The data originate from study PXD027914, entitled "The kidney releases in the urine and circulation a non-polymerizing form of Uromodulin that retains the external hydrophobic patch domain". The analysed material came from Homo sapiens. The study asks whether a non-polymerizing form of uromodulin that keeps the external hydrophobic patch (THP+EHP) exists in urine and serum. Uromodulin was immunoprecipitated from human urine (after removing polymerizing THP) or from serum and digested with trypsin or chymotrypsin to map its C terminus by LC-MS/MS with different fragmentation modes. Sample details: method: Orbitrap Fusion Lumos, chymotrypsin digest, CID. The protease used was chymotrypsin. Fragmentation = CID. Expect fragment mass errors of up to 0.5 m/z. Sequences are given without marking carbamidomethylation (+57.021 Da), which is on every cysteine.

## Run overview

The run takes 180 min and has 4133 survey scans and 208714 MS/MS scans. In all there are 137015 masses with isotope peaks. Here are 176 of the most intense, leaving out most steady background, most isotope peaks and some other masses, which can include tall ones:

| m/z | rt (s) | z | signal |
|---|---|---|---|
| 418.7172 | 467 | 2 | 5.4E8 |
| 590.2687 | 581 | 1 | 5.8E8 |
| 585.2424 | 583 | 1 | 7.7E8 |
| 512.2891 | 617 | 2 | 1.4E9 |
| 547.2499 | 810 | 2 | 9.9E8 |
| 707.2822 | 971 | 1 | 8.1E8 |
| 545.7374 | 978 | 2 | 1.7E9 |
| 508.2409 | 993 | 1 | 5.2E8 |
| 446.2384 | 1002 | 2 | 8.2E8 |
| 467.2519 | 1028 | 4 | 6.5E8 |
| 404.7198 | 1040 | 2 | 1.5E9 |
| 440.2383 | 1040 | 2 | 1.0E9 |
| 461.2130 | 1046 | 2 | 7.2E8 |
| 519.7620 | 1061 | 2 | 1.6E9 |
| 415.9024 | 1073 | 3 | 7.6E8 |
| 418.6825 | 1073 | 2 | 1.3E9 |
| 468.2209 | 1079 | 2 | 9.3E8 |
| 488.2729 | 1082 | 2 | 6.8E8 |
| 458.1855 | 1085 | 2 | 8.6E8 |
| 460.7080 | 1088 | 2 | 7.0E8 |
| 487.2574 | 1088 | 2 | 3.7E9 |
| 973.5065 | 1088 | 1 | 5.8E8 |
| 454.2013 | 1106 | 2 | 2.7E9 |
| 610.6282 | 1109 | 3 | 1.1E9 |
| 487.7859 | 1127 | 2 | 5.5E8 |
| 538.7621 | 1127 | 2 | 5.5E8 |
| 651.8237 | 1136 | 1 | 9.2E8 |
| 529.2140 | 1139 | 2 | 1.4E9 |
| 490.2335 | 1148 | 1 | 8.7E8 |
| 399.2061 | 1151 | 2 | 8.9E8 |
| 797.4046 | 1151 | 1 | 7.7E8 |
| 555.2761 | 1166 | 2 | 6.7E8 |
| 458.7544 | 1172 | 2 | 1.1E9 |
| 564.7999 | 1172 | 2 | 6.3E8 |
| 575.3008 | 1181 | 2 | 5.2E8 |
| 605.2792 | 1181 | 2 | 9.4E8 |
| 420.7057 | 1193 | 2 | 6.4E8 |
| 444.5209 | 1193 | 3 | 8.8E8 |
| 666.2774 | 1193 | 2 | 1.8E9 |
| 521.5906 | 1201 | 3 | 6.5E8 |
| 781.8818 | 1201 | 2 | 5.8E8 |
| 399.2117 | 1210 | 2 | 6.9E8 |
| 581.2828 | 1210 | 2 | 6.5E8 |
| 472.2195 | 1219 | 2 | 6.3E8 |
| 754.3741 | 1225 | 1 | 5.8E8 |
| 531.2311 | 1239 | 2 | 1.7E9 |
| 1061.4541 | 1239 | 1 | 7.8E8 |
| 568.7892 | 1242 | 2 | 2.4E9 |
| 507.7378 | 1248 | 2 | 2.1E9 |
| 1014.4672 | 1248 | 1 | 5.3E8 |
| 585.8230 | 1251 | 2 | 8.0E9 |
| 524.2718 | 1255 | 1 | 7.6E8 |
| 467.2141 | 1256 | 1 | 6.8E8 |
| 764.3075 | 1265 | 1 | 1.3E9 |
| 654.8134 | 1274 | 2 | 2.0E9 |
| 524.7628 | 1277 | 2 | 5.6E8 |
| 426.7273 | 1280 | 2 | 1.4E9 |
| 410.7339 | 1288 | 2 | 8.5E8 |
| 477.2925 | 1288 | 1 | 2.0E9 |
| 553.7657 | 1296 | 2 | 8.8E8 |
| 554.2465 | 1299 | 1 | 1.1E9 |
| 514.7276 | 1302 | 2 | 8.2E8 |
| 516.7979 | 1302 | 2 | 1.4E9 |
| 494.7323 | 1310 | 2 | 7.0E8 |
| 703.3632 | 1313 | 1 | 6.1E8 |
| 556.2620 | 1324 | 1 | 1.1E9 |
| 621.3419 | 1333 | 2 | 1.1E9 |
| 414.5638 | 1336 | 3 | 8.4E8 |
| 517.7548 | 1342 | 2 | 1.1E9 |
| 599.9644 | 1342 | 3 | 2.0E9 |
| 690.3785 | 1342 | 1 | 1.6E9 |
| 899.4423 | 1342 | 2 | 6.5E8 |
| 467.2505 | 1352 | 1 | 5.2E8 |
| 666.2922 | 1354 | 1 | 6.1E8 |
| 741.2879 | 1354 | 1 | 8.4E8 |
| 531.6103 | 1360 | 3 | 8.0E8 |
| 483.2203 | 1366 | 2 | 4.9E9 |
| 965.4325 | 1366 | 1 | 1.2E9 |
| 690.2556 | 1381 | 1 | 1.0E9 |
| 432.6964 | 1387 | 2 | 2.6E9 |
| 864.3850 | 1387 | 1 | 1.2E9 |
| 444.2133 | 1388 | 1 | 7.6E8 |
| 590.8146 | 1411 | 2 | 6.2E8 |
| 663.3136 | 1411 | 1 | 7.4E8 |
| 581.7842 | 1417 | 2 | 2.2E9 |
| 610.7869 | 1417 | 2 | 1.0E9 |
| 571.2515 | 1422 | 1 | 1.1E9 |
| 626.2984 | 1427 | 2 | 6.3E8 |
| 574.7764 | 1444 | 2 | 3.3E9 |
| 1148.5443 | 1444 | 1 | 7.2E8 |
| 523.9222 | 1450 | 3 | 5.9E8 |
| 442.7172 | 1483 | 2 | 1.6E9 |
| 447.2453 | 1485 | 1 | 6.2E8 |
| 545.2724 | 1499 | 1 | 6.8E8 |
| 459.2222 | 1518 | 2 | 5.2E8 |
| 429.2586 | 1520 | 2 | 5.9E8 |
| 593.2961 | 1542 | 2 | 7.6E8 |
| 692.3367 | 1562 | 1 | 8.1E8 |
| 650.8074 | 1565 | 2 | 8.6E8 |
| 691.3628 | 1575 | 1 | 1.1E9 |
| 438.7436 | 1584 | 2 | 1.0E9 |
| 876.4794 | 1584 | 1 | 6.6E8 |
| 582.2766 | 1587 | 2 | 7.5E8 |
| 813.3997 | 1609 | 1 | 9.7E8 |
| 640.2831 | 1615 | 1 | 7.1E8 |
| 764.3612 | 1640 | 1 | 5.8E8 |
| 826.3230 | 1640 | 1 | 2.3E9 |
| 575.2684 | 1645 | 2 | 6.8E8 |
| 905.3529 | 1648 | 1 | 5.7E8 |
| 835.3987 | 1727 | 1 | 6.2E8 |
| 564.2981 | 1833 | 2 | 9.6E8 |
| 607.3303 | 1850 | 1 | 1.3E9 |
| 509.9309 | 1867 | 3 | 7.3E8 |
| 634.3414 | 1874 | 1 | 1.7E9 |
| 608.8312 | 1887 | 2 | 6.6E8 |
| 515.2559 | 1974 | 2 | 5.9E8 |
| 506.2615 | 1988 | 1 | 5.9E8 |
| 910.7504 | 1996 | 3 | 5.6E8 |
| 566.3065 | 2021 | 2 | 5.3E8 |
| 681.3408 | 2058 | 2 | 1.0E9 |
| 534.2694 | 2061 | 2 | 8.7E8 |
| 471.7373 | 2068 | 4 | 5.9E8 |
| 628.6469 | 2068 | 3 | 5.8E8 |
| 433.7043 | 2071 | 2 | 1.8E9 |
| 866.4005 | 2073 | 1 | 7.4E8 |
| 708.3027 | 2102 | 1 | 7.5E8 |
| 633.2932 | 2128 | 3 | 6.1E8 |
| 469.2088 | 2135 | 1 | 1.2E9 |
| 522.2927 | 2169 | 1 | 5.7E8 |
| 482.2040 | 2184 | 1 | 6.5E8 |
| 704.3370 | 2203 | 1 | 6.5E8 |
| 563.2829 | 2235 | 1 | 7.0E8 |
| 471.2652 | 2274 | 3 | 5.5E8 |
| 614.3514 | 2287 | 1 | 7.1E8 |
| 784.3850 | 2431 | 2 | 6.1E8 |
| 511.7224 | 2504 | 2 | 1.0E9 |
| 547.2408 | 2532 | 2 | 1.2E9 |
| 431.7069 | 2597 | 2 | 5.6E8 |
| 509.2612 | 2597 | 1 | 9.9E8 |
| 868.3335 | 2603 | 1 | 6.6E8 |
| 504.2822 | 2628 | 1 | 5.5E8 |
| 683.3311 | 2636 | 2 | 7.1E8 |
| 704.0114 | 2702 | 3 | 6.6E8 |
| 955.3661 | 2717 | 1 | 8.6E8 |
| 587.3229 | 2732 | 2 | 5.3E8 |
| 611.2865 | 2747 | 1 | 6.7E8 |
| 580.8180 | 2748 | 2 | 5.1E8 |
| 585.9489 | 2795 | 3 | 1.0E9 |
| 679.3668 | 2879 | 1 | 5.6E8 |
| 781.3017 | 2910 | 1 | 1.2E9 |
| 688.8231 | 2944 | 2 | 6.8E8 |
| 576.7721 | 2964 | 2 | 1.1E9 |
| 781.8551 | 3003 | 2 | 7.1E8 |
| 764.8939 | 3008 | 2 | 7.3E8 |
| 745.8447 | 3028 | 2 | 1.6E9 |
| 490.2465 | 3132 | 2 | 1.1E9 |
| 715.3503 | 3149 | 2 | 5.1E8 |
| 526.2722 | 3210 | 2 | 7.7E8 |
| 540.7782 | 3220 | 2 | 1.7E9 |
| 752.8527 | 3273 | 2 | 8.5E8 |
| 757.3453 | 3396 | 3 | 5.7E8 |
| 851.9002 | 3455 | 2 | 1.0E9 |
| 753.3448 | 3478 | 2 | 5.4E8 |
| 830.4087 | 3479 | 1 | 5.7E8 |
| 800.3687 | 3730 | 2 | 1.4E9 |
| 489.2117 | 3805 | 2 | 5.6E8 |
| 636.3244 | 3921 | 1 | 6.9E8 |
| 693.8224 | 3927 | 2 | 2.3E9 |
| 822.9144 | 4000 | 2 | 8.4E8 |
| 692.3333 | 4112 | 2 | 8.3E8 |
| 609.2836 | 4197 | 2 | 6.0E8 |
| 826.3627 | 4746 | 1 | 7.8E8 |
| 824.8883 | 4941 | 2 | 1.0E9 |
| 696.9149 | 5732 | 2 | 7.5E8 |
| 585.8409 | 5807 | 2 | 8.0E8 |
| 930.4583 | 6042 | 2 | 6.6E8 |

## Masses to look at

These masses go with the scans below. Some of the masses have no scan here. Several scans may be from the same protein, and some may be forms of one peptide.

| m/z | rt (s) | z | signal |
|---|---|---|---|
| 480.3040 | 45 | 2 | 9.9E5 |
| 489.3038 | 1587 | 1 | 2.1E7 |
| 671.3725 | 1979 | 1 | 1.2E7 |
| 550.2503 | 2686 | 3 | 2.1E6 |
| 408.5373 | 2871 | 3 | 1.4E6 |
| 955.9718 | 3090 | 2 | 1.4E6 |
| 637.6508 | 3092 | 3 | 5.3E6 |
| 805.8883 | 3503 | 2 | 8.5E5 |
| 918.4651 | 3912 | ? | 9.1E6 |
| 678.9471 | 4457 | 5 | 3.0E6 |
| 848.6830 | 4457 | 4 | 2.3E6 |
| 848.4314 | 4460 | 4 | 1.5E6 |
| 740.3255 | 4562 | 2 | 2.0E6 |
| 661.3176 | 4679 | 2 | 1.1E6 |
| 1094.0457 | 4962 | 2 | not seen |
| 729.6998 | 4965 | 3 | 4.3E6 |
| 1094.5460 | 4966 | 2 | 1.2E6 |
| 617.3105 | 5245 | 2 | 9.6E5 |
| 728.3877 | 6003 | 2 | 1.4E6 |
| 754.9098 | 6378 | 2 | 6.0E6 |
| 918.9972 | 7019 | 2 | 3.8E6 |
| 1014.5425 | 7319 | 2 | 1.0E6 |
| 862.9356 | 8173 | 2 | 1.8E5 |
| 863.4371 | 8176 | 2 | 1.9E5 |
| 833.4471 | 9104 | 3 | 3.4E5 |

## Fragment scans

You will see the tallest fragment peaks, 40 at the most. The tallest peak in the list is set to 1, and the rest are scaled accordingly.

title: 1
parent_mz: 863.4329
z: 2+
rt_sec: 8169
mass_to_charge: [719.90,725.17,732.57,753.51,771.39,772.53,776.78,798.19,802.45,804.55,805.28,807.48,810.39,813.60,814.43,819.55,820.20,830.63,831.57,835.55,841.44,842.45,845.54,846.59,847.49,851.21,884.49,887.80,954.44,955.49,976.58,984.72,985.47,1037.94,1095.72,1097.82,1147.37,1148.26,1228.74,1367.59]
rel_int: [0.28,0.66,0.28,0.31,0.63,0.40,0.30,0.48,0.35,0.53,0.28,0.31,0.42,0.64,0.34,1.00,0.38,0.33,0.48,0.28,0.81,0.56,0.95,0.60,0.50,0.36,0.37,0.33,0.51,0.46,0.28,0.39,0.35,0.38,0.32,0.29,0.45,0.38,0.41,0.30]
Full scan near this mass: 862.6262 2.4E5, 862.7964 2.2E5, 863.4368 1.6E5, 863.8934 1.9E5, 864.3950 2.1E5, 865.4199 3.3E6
Top candidate: SIDPTSGIITTAASLDY as its M+1 isotope
Conf.: 0.75
Also possible: other (0.25)
Protein: Protocadherin-16 (DCHS1, Q96JQ0), if the peptide is right
Peak labels: 771.39 b8, 772.53 b8 13C, 841.44 y8, 842.45 y8 13C, 884.49 b9, 954.44 y9, 985.47 b10, 1228.74 b13

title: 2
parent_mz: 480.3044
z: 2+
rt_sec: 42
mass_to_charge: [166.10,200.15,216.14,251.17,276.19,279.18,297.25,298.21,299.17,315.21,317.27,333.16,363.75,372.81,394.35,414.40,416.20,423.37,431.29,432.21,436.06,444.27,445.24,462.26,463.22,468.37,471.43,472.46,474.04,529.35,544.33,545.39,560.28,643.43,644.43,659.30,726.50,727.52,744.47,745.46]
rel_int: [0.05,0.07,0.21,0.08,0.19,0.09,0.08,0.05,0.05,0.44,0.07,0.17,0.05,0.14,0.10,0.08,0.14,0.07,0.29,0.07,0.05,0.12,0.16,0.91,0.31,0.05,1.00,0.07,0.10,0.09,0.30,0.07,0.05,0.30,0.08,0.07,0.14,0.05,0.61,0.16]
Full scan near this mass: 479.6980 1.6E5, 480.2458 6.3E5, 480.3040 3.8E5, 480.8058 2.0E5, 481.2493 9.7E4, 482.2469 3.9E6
Top candidate: SKTVIGKAR
Conf.: 0.99
Protein: Transmembrane protein 106B (TMEM106B, Q9NUM4)
Peak labels: 216.14 b2, 317.27 b3, 363.75 y7-H2O(2+), 372.81 y7(2+), 416.20 b4, 431.29 y4, 432.21 y4 13C, 471.43 precursor-H2O(2+), 529.35 b5, 544.33 y5, 545.39 y5 13C, 643.43 y6, 644.43 y6 13C, 726.50 y7-H2O, 744.47 y7, 745.46 y7 13C

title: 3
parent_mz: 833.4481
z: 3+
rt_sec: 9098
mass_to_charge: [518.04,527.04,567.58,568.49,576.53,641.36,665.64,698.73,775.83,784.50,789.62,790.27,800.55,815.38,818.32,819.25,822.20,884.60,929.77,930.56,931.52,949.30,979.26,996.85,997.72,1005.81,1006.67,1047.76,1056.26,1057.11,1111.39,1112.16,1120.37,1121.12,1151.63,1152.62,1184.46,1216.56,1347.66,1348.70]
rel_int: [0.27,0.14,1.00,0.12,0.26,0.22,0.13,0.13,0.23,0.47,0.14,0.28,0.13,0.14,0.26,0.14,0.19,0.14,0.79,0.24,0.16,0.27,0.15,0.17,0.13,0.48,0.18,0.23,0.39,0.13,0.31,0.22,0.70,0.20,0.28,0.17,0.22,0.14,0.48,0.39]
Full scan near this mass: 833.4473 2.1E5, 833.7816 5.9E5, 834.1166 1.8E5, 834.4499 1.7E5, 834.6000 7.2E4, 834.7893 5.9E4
Top candidate: IVNTNVPRASVPDGFLSELTQQL
Conf.: 0.99
Protein: Macrophage migration inhibitory factor (MIF, P14174)
Peak labels: 527.04 b10(2+), 567.58 b11-H2O(2+), 576.53 b11(2+), 641.36 b6, 784.50 b15(2+), 818.32 y7, 819.25 y7 13C, 884.60 b17(2+), 929.77 y17(2+), 949.30 b18(2+), 979.26 y18(2+), 1005.81 b19(2+), 1056.26 b20(2+), 1120.37 b21(2+), 1151.63 b11, 1152.62 b11 13C, 1347.66 y12, 1348.70 y12 13C

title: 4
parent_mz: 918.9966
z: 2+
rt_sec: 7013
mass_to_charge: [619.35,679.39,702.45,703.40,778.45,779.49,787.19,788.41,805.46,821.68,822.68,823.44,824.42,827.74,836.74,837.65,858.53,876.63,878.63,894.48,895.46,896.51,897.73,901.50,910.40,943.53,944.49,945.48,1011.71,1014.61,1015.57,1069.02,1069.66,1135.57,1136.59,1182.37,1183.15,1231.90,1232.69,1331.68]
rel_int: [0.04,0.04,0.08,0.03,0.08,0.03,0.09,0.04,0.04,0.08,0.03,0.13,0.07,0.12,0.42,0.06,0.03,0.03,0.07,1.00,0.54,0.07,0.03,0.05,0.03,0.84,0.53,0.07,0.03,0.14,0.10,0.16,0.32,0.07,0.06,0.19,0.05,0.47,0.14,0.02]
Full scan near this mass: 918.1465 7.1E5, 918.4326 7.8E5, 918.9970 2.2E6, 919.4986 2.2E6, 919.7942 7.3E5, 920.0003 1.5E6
Top candidate: HAVVSESLAPGSPVLQVF
Conf.: 0.90
Protein: Protocadherin-16 (DCHS1, Q96JQ0)
Peak labels: 702.45 y6, 703.40 y6 13C, 787.19 b16(2+), 805.46 b8-H2O, 823.44 b8, 824.42 b8 13C, 836.74 b17(2+), 894.48 b9, 895.46 b9 13C, 943.53 y9, 944.49 y9 13C, 1014.61 y10, 1015.57 y10 13C, 1135.57 b12, 1136.59 b12 13C, 1331.68 b14

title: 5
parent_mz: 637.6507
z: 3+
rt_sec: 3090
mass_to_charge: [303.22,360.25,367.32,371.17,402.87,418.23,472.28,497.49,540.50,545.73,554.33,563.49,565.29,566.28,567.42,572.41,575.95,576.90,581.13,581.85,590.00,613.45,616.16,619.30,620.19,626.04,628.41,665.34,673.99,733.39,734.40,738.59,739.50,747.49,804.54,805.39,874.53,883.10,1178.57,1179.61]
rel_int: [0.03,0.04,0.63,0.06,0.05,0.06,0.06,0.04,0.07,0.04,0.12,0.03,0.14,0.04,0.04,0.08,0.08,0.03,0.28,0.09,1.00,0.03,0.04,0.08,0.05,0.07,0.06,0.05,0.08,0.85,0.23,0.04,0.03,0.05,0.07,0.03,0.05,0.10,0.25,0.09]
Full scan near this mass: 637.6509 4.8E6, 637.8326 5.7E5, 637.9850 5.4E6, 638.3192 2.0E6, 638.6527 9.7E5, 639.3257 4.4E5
Top candidate: VLHVTDVNDNAPAFDRQ
Conf.: 0.99
Protein: Protocadherin-16 (DCHS1, Q96JQ0)
Peak labels: 303.22 y2, 367.32 y6(2+), 402.87 y7(2+), 418.23 y3, 497.49 b9(2+), 554.33 b10(2+), 565.29 y4, 566.28 y4 13C, 581.13 b11-H2O(2+) or b11-NH3(2+), 590.00 b11(2+), 619.30 y5-NH3, 665.34 b6, 673.99 b13(2+), 733.39 y6, 734.40 y6 13C, 738.59 b14-H2O(2+), 804.54 y7, 805.39 y7 13C, 883.10 b16(2+), 1178.57 b11, 1179.61 b11 13C

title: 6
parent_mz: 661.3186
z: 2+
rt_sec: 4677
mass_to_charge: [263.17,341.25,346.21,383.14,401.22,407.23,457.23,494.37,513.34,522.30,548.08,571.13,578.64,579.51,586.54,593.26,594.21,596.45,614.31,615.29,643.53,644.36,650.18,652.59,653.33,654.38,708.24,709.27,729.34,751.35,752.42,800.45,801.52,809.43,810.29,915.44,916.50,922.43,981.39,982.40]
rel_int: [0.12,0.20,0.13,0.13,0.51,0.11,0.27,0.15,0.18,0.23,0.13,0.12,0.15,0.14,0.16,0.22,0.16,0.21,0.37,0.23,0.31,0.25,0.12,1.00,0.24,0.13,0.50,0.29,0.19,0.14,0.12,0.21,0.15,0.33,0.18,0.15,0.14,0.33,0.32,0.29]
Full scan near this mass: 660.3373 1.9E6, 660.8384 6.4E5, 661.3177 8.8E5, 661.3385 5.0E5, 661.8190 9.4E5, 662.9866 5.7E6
Top candidate: LQVTATDADSGPF
Conf.: 0.99
Protein: Protocadherin-16 (DCHS1, Q96JQ0)
Peak labels: 263.17 y2, 341.25 b3, 407.23 y4, 513.34 b5, 522.30 y5, 593.26 y6, 596.45 b6-H2O, 614.31 b6, 652.59 precursor-H2O(2+), 708.24 y7, 709.27 y7 13C, 729.34 b7, 800.45 b8, 809.43 y8, 810.29 y8 13C, 915.44 b9, 981.39 y10

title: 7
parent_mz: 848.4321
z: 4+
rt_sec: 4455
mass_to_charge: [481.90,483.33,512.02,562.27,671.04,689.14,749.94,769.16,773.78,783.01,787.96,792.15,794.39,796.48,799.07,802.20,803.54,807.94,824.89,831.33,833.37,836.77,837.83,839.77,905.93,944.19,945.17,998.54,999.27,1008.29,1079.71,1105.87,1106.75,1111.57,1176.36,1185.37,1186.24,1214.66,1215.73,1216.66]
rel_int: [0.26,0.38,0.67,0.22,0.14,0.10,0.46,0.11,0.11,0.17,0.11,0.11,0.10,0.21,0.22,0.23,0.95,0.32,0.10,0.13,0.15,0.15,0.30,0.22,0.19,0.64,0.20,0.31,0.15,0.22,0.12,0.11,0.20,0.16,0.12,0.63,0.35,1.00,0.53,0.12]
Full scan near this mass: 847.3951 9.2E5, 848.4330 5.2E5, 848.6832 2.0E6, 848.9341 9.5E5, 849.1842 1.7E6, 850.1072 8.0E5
Top candidate: RLETRPGPDGTPVPELVVTGELDREN(deam)RSHY
Conf.: 0.60
Also possible: other (0.40)
Protein: Protocadherin-16 (DCHS1, Q96JQ0), if the peptide is right
Peak labels: 481.90 y7(2+), 512.02 b9(2+), 562.27 y4, 689.14 b13(2+) or y11(2+), 802.20 b15(2+), 944.19 b26(3+), 998.54 y27(3+), 999.27 b19-H2O(2+) or y17-H2O(2+), 1008.29 b19(2+) or y17(2+), 1079.71 b10, 1105.87 y19(2+), 1185.37 y21(2+)

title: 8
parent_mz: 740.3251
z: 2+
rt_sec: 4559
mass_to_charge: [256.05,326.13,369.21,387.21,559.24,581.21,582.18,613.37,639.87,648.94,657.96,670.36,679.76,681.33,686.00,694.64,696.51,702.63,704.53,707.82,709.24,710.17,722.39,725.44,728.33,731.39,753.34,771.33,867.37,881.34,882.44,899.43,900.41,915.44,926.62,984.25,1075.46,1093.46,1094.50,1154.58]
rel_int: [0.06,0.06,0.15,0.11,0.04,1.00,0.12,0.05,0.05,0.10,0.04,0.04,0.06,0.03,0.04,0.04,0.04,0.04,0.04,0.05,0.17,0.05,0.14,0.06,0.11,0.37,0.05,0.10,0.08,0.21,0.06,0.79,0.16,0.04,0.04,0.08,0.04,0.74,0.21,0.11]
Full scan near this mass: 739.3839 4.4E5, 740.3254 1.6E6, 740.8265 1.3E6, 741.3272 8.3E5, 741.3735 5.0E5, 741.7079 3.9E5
Top candidate: N(deam)ASLPEGTQPGTCF
Conf.: 0.85
Also possible: other (0.15)
Protein: Protocadherin-16 (DCHS1, Q96JQ0)
Peak labels: 256.05 b3-H2O, 326.13 y2, 369.21 b4-H2O, 387.21 b4, 581.21 y5, 582.18 y5 13C, 613.37 b6, 670.36 b7, 709.24 y6, 710.17 y6 13C, 731.39 precursor-H2O(2+), 753.34 b8-H2O, 771.33 b8, 867.37 y8, 881.34 b9-H2O, 899.43 b9, 900.41 b9 13C, 1075.46 y10-H2O, 1093.46 y10, 1094.50 y10 13C, 1154.58 b12

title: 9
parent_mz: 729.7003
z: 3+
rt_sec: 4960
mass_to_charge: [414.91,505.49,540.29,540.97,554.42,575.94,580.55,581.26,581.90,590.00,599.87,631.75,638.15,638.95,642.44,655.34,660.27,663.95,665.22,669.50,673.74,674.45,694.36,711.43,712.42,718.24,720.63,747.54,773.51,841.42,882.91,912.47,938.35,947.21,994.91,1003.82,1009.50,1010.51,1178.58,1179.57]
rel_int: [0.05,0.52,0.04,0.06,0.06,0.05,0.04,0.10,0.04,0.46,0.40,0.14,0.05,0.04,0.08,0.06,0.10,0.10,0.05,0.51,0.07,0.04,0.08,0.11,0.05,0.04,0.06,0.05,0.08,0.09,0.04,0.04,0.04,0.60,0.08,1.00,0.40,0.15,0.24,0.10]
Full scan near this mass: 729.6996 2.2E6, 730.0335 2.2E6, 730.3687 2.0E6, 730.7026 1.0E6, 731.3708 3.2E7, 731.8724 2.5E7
Relative to scan 5, this peptide measures about 276.15 Da heavier. Shared peaks include that scan's b10(2+), b11, b11(2+), b13(2+) and b16(2+). Moved by the same mass, divided by the ion's charge: scan 5's y3 to 694.36 (y5 here), y4 to 841.42 (y6 here), y6 to 1009.50 (y8 here), y6(2+) to 505.49 (y8(2+) here), y7(2+) to 540.97 (y9(2+) here).
Top candidate: VLHVTDVNDNAPAFDRQLY
Conf.: 0.99
Protein: Protocadherin-16 (DCHS1, Q96JQ0)
Peak labels: 505.49 y8(2+), 540.97 y9(2+), 554.42 b10(2+), 581.26 b11-NH3(2+) or b11-H2O(2+), 590.00 b11(2+), 631.75 b17(3+), 655.34 y11(2+), 669.50 b18(3+), 673.74 b13(2+), 694.36 y5, 747.54 b14(2+), 841.42 y6, 882.91 b16(2+), 912.47 y7, 947.21 b17(2+), 1003.82 b18(2+), 1009.50 y8, 1010.51 y8 13C, 1178.58 b11, 1179.57 b11 13C

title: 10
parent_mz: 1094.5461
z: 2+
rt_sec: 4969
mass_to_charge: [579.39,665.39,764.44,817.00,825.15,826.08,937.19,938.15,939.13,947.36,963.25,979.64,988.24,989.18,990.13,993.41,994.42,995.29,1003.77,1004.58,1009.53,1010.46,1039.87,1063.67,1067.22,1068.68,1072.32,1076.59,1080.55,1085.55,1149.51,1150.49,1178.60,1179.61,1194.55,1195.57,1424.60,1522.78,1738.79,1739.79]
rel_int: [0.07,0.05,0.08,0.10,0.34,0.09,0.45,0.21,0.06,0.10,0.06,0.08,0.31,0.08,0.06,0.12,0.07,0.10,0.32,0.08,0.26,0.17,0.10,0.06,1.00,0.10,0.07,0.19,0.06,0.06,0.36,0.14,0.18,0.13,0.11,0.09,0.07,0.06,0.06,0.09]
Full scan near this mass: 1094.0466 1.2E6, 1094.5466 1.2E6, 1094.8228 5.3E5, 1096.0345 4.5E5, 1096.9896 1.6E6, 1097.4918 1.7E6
Top candidate: VLHVTDVNDNAPAFDRQLY as its M+1 isotope
Conf.: 0.95
Protein: Protocadherin-16 (DCHS1, Q96JQ0)
Peak labels: 579.39 y4, 665.39 b6, 764.44 b7, 988.24 y17(2+), 993.41 b9, 994.42 b9 13C, 1003.77 b18(2+), 1009.53 y8, 1010.46 y8 13C, 1063.67 y9-NH3, 1080.55 y9, 1178.60 b11, 1179.61 b11 13C, 1194.55 y10, 1195.57 y10 13C, 1522.78 y13, 1738.79 y15

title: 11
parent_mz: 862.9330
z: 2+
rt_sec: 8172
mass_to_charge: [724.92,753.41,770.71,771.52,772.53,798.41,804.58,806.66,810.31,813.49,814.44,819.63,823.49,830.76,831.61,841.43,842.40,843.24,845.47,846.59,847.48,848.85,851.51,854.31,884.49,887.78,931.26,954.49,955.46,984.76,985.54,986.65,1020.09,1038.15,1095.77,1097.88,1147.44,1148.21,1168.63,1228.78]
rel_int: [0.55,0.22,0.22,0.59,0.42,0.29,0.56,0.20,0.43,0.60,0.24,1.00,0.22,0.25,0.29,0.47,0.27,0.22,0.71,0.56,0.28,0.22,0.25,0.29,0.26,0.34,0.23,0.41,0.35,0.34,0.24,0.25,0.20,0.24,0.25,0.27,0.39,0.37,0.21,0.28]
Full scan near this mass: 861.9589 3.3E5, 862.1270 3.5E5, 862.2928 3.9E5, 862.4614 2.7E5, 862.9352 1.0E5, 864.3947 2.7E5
Top candidate: SIDPTSGIITTAASLDY
Conf.: 0.90
Protein: Protocadherin-16 (DCHS1, Q96JQ0)
Peak labels: 753.41 b8-H2O, 771.52 b8, 841.43 y8, 842.40 y8 13C, 884.49 b9, 954.49 y9, 1228.78 b13

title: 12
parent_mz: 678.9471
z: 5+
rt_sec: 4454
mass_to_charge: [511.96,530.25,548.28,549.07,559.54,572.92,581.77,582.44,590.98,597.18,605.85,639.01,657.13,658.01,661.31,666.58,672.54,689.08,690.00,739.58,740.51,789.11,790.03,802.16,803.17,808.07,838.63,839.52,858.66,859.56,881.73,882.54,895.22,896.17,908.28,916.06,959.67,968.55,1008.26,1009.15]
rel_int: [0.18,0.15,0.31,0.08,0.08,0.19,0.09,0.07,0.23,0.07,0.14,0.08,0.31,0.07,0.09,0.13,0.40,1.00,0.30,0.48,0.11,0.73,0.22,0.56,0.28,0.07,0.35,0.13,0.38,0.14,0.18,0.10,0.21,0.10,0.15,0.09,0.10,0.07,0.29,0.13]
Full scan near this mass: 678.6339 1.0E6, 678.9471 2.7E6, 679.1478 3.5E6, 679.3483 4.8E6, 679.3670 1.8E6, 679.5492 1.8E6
Top candidate: RLETRPGPDGTPVPELVVTGELDREN(deam)RSHY
Conf.: 0.75
Also possible: other (0.25)
Protein: Protocadherin-16 (DCHS1, Q96JQ0), if the peptide is right
Peak labels: 511.96 b9(2+), 572.92 b16(3+), 590.98 b11(2+), 597.18 y15(3+), 605.85 b17(3+), 672.54 y17(3+) or b19(3+), 689.08 b13(2+) or y11(2+), 739.58 y12(2+), 789.11 y13(2+), 802.16 b15(2+), 838.63 y14(2+), 858.66 b16(2+), 895.22 y15(2+), 908.28 b17(2+), 959.67 y16(2+), 1008.26 b19(2+) or y17(2+)

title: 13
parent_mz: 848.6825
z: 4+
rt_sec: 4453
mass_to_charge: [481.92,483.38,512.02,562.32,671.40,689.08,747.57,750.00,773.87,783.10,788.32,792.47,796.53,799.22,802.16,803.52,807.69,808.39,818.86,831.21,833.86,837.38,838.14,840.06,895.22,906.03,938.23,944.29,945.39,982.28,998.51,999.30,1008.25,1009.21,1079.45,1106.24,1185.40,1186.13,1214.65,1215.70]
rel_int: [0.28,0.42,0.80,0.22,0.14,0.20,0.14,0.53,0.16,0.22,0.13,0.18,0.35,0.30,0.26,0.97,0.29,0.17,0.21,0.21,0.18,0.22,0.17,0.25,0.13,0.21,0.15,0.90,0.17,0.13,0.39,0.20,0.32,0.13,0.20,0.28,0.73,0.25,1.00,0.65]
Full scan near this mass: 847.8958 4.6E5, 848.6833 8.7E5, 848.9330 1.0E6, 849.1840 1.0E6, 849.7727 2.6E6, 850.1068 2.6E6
Top candidate: RLETRPGPDGTPVPELVVTGELDREN(deam)RSHY as its M+1 isotope
Conf.: 0.85
Also possible: other (0.15)
Protein: Protocadherin-16 (DCHS1, Q96JQ0)
Peak labels: 481.92 y7(2+), 512.02 b9(2+), 562.32 y4, 689.08 b13(2+) or y11(2+), 788.32 y6-H2O, 792.47 b7-H2O, 802.16 b15(2+), 895.22 y15(2+), 998.51 y27(3+), 1008.25 b19(2+) or y17(2+), 1079.45 b10, 1106.24 y19(2+), 1185.40 y21(2+)

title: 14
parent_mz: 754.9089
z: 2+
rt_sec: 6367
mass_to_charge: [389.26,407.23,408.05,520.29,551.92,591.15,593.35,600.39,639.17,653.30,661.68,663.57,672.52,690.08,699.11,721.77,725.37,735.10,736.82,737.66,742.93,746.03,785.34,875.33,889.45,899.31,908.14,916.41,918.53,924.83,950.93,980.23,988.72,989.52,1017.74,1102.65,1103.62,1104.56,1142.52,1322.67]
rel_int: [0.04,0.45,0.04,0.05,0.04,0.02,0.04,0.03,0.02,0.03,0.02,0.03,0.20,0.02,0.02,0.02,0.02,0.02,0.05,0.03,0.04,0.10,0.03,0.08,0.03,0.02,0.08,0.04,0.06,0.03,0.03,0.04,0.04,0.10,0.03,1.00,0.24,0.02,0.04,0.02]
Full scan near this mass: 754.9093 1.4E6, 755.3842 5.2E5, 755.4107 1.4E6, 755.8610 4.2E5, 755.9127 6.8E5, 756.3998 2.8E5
Top candidate: RPEPLPEVALPGSF
Conf.: 0.99
Protein: Protocadherin-16 (DCHS1, Q96JQ0)
Peak labels: 389.26 y4-H2O, 407.23 y4, 408.05 y4 13C, 520.29 y5, 593.35 b5, 672.52 b13(2+) or b6-H2O, 746.03 precursor-H2O(2+), 916.41 y9, 918.53 b8, 989.52 b9, 1102.65 b10, 1103.62 b10 13C

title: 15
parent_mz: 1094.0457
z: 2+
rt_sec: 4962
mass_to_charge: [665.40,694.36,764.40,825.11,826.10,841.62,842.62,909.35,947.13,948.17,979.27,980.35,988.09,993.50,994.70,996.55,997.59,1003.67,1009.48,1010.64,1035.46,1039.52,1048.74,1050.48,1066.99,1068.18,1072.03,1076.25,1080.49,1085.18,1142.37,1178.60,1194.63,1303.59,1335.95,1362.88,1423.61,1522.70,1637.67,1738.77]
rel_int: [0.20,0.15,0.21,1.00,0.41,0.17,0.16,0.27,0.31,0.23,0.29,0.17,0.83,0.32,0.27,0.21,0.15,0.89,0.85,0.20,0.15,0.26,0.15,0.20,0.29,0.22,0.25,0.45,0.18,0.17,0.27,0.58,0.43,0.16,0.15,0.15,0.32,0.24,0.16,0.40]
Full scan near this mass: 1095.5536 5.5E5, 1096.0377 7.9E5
Same neutral mass as scan 9, in a different charge state and at about the same time. Shared peaks include scan 9's b11, b17(2+), b18(2+), y5 and y8.
Top candidate: VLHVTDVNDNAPAFDRQLY
Conf.: 0.99
Protein: Protocadherin-16 (DCHS1, Q96JQ0)
Peak labels: 665.40 b6, 694.36 y5, 764.40 b7, 947.13 b17(2+), 988.09 y17(2+), 993.50 b9, 1003.67 b18(2+), 1009.48 y8, 1010.64 y8 13C, 1035.46 y18-H2O(2+), 1080.49 y9, 1085.18 precursor-H2O(2+), 1178.60 b11, 1194.63 y10, 1423.61 y12, 1522.70 y13, 1637.67 y14, 1738.77 y15

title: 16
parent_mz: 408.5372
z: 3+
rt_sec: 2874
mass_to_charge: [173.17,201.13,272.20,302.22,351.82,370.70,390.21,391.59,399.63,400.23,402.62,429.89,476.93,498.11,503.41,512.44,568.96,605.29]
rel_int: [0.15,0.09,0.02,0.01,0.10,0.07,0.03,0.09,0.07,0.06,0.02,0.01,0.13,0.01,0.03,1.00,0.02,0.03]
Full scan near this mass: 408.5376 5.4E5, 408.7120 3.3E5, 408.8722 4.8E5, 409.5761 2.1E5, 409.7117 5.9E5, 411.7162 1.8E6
Top candidate: SLAPGAHTHWF
Conf.: 0.99
Protein: Protocadherin-16 (DCHS1, Q96JQ0)
Peak labels: 173.17 a2, 201.13 b2, 272.20 b3, 399.63 y6(2+), 476.93 y8(2+), 503.41 y9-H2O(2+), 512.44 y9(2+)

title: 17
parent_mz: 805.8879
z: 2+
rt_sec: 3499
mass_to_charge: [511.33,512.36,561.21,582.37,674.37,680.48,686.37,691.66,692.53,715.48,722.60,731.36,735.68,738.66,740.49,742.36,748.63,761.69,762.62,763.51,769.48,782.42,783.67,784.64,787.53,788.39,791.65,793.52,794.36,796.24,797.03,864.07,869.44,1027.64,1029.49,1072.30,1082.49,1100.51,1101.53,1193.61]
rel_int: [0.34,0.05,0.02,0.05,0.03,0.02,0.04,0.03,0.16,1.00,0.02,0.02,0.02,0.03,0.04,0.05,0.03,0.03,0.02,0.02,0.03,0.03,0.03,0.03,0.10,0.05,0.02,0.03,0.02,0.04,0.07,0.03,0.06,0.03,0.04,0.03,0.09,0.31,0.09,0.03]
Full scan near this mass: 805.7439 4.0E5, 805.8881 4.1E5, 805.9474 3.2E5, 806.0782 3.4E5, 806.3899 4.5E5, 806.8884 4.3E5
Top candidate: SADGSPQVSEAAPPGQL
Conf.: 0.90
Protein: Protocadherin-16 (DCHS1, Q96JQ0)
Peak labels: 511.33 y5, 512.36 y5 13C, 582.37 y6, 742.36 b8, 782.42 y8, 797.03 precursor-H2O(2+), 869.44 y9, 1029.49 b11, 1082.49 b12-H2O, 1100.51 b12, 1101.53 b12 13C, 1193.61 y12

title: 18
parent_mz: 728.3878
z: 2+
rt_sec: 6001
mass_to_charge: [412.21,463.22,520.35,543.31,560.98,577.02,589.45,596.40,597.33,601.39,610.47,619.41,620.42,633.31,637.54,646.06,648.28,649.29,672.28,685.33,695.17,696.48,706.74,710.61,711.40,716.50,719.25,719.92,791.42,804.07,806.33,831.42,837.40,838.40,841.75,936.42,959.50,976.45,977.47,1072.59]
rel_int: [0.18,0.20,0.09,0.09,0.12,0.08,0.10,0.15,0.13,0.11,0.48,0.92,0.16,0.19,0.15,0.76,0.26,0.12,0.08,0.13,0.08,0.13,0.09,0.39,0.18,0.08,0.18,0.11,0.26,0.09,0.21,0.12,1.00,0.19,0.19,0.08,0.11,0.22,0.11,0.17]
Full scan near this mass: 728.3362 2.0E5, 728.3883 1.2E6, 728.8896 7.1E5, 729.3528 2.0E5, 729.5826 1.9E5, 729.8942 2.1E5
Top candidate: IAVHVVPDQLM(ox)AF
Conf.: 0.99
Protein: Macrophage migration inhibitory factor (MIF, P14174)
Peak labels: 520.35 b5, 601.39 b6-H2O, 610.47 b11(2+), 619.41 b6, 620.42 b6 13C, 646.06 b12(2+), 716.50 b7, 719.25 precursor-H2O(2+), 831.42 b8, 837.40 y7, 838.40 y7 13C, 936.42 y8, 959.50 b9, 1072.59 b10

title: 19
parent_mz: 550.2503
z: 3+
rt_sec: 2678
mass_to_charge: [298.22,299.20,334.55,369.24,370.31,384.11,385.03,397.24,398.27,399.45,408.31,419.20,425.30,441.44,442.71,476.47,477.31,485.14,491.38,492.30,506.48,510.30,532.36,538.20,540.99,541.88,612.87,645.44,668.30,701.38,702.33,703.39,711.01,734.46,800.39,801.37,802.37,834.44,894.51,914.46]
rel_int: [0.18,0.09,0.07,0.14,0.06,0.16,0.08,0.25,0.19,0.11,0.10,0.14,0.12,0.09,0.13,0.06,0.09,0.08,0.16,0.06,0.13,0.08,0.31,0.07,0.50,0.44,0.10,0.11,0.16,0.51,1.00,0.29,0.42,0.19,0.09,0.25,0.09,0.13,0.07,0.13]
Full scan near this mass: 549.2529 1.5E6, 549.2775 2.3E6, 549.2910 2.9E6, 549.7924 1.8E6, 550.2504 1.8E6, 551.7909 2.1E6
Top candidate: DINDHAPAFN(deam)QSRY
Conf.: 0.80
Also possible: DINDHAPAFNQ(deam)SRY (0.20)
Protein: Protocadherin-16 (DCHS1, Q96JQ0)
Peak labels (best match): 298.22 b5(2+), 334.55 y5(2+), 408.31 y6(2+) or y3-NH3, 425.30 y3, 491.38 b9(2+), 612.87 b11(2+), 668.30 y5, 711.01 y12(2+), 734.46 b13(2+), 834.44 b8

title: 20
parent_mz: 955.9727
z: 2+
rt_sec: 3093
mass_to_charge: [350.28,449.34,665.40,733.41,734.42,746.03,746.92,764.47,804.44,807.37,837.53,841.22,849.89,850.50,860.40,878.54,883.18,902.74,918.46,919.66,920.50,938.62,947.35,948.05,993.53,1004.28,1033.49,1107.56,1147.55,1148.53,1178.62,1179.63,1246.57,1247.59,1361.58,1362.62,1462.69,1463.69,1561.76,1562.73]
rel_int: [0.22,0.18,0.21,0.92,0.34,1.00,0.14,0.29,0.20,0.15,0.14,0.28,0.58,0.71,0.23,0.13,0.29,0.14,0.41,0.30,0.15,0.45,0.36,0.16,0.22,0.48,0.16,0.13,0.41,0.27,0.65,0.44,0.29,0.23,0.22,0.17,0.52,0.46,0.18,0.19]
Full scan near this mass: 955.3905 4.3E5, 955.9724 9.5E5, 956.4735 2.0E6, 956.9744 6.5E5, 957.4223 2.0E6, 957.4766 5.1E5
The same neutral mass as scan 5, in a different charge state and at about the same time. The peaks in common include scan 5's b6, b11, b16(2+), y6 and y7.
Top candidate: VLHVTDVNDNAPAFDRQ
Conf.: 0.99
Protein: Protocadherin-16 (DCHS1, Q96JQ0)
Peak labels: 350.28 b3, 449.34 b4, 665.40 b6, 733.41 y6, 734.42 y6 13C, 764.47 b7, 804.44 y7, 849.89 y15(2+), 860.40 b8-H2O, 878.54 b8, 883.18 b16(2+), 918.46 y8, 919.66 y8 13C, 947.35 precursor-H2O(2+), 993.53 b9, 1033.49 y9, 1107.56 b10, 1147.55 y10, 1148.53 y10 13C, 1178.62 b11, 1179.63 b11 13C, 1246.57 y11, 1247.59 y11 13C, 1361.58 y12, 1362.62 y12 13C, 1462.69 y13, 1463.69 y13 13C, 1561.76 y14, 1562.73 y14 13C

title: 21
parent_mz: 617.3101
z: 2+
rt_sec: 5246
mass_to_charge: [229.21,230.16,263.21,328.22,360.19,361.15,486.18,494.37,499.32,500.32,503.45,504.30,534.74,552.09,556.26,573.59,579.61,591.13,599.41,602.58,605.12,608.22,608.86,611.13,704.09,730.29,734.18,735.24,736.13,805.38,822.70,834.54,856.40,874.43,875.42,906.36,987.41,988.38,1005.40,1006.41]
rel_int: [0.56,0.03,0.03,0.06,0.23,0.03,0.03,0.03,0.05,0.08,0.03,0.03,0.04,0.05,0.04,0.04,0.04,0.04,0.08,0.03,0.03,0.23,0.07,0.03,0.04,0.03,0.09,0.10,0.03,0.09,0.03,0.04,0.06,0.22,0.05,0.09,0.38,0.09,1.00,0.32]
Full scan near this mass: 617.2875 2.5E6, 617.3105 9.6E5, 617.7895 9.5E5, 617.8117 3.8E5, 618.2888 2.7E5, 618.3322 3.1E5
Top candidate: SLGAGLGSSGSPPF
Conf.: 0.90
Protein: Protocadherin-16 (DCHS1, Q96JQ0)
Peak labels: 263.21 y2, 360.19 y3, 361.15 y3 13C, 486.18 y5-H2O, 499.32 b6, 556.26 b7, 591.13 y6, 608.22 precursor-H2O(2+), 730.29 b9, 735.24 y8, 736.13 y8 13C, 856.40 b11-H2O, 874.43 b11, 875.42 b11 13C

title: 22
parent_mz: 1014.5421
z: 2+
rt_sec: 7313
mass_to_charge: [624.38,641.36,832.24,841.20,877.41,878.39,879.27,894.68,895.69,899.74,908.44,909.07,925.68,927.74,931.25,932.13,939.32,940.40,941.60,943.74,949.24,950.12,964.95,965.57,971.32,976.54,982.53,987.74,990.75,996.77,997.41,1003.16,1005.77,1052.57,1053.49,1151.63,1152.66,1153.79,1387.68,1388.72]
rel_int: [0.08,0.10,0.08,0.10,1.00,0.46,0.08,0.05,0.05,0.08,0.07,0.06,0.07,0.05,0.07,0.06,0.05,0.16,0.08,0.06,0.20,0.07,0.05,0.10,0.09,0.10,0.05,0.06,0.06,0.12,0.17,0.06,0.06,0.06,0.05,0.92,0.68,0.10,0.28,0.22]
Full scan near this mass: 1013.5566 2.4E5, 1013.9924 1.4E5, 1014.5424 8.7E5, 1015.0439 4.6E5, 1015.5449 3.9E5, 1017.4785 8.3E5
Against scan 3, this peptide measures about 470.25 Da lighter. Shared peaks include scan 3's b6 and b11. Shifted by that mass: scan 3's y12 to 877.41 (y8 here).
Top candidate: IVNTNVPRASVPDGFLSEL
Conf.: 0.99
Protein: Macrophage migration inhibitory factor (MIF, P14174)
Peak labels: 624.38 b6-NH3, 641.36 b6, 841.20 b16(2+), 877.41 y8, 878.39 y8 13C, 908.44 y17(2+), 949.24 b18(2+) or y18-H2O(2+), 965.57 b9, 976.54 y9, 1052.57 b10, 1053.49 b10 13C, 1151.63 b11, 1152.66 b11 13C, 1387.68 y13, 1388.72 y13 13C

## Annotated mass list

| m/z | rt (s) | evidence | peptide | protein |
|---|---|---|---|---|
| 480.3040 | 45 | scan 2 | SKTVIGKAR | TMEM106B |
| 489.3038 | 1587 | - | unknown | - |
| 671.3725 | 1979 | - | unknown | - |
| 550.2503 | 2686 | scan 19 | DINDHAPAFN(deam)QSRY (site uncertain) | DCHS1 |
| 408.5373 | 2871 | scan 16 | SLAPGAHTHWF | DCHS1 |
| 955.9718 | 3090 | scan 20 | VLHVTDVNDNAPAFDRQ | DCHS1 |
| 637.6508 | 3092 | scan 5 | VLHVTDVNDNAPAFDRQ | DCHS1 |
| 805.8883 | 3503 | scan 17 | SADGSPQVSEAAPPGQL | DCHS1 |
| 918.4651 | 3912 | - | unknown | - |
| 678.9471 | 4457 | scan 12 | RLETRPGPDGTPVPELVVTGELDREN(deam)RSHY (uncertain) | DCHS1, if the peptide is right |
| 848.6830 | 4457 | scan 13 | RLETRPGPDGTPVPELVVTGELDREN(deam)RSHY as its M+1 isotope | DCHS1 |
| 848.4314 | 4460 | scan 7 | RLETRPGPDGTPVPELVVTGELDREN(deam)RSHY (uncertain) | DCHS1, if the peptide is right |
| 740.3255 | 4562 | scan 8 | N(deam)ASLPEGTQPGTCF | DCHS1 |
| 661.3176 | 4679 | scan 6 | LQVTATDADSGPF | DCHS1 |
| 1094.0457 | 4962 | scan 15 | VLHVTDVNDNAPAFDRQLY | DCHS1 |
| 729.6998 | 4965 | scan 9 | VLHVTDVNDNAPAFDRQLY | DCHS1 |
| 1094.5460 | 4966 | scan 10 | VLHVTDVNDNAPAFDRQLY as its M+1 isotope | DCHS1 |
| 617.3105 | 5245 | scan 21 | SLGAGLGSSGSPPF | DCHS1 |
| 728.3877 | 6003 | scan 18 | IAVHVVPDQLM(ox)AF | MIF |
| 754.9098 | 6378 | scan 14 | RPEPLPEVALPGSF | DCHS1 |
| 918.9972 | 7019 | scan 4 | HAVVSESLAPGSPVLQVF | DCHS1 |
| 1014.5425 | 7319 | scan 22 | IVNTNVPRASVPDGFLSEL | MIF |
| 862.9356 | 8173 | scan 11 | SIDPTSGIITTAASLDY | DCHS1 |
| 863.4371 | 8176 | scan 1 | SIDPTSGIITTAASLDY as its M+1 isotope (uncertain) | DCHS1, if the peptide is right |
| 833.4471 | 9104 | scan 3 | IVNTNVPRASVPDGFLSELTQQL | MIF |

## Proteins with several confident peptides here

- Scans 3, 18 and 22: 3 peptides of Macrophage migration inhibitory factor (MIF, P14174). These scans cover residues 5-27 and 38-50 of its 115 residues.
- Scans 4, 5, 6, 8, 9, 10, 11, 13, 14, 15, 16, 17, 19, 20 and 21: 12 peptides of Protocadherin-16 (DCHS1, Q96JQ0). These scans cover residues 192-221, 247-278, 368-384, 459-491, 511-538, 584-610 and 616-629 of its 3298 residues. Scans 1, 7 and 12 may belong here too.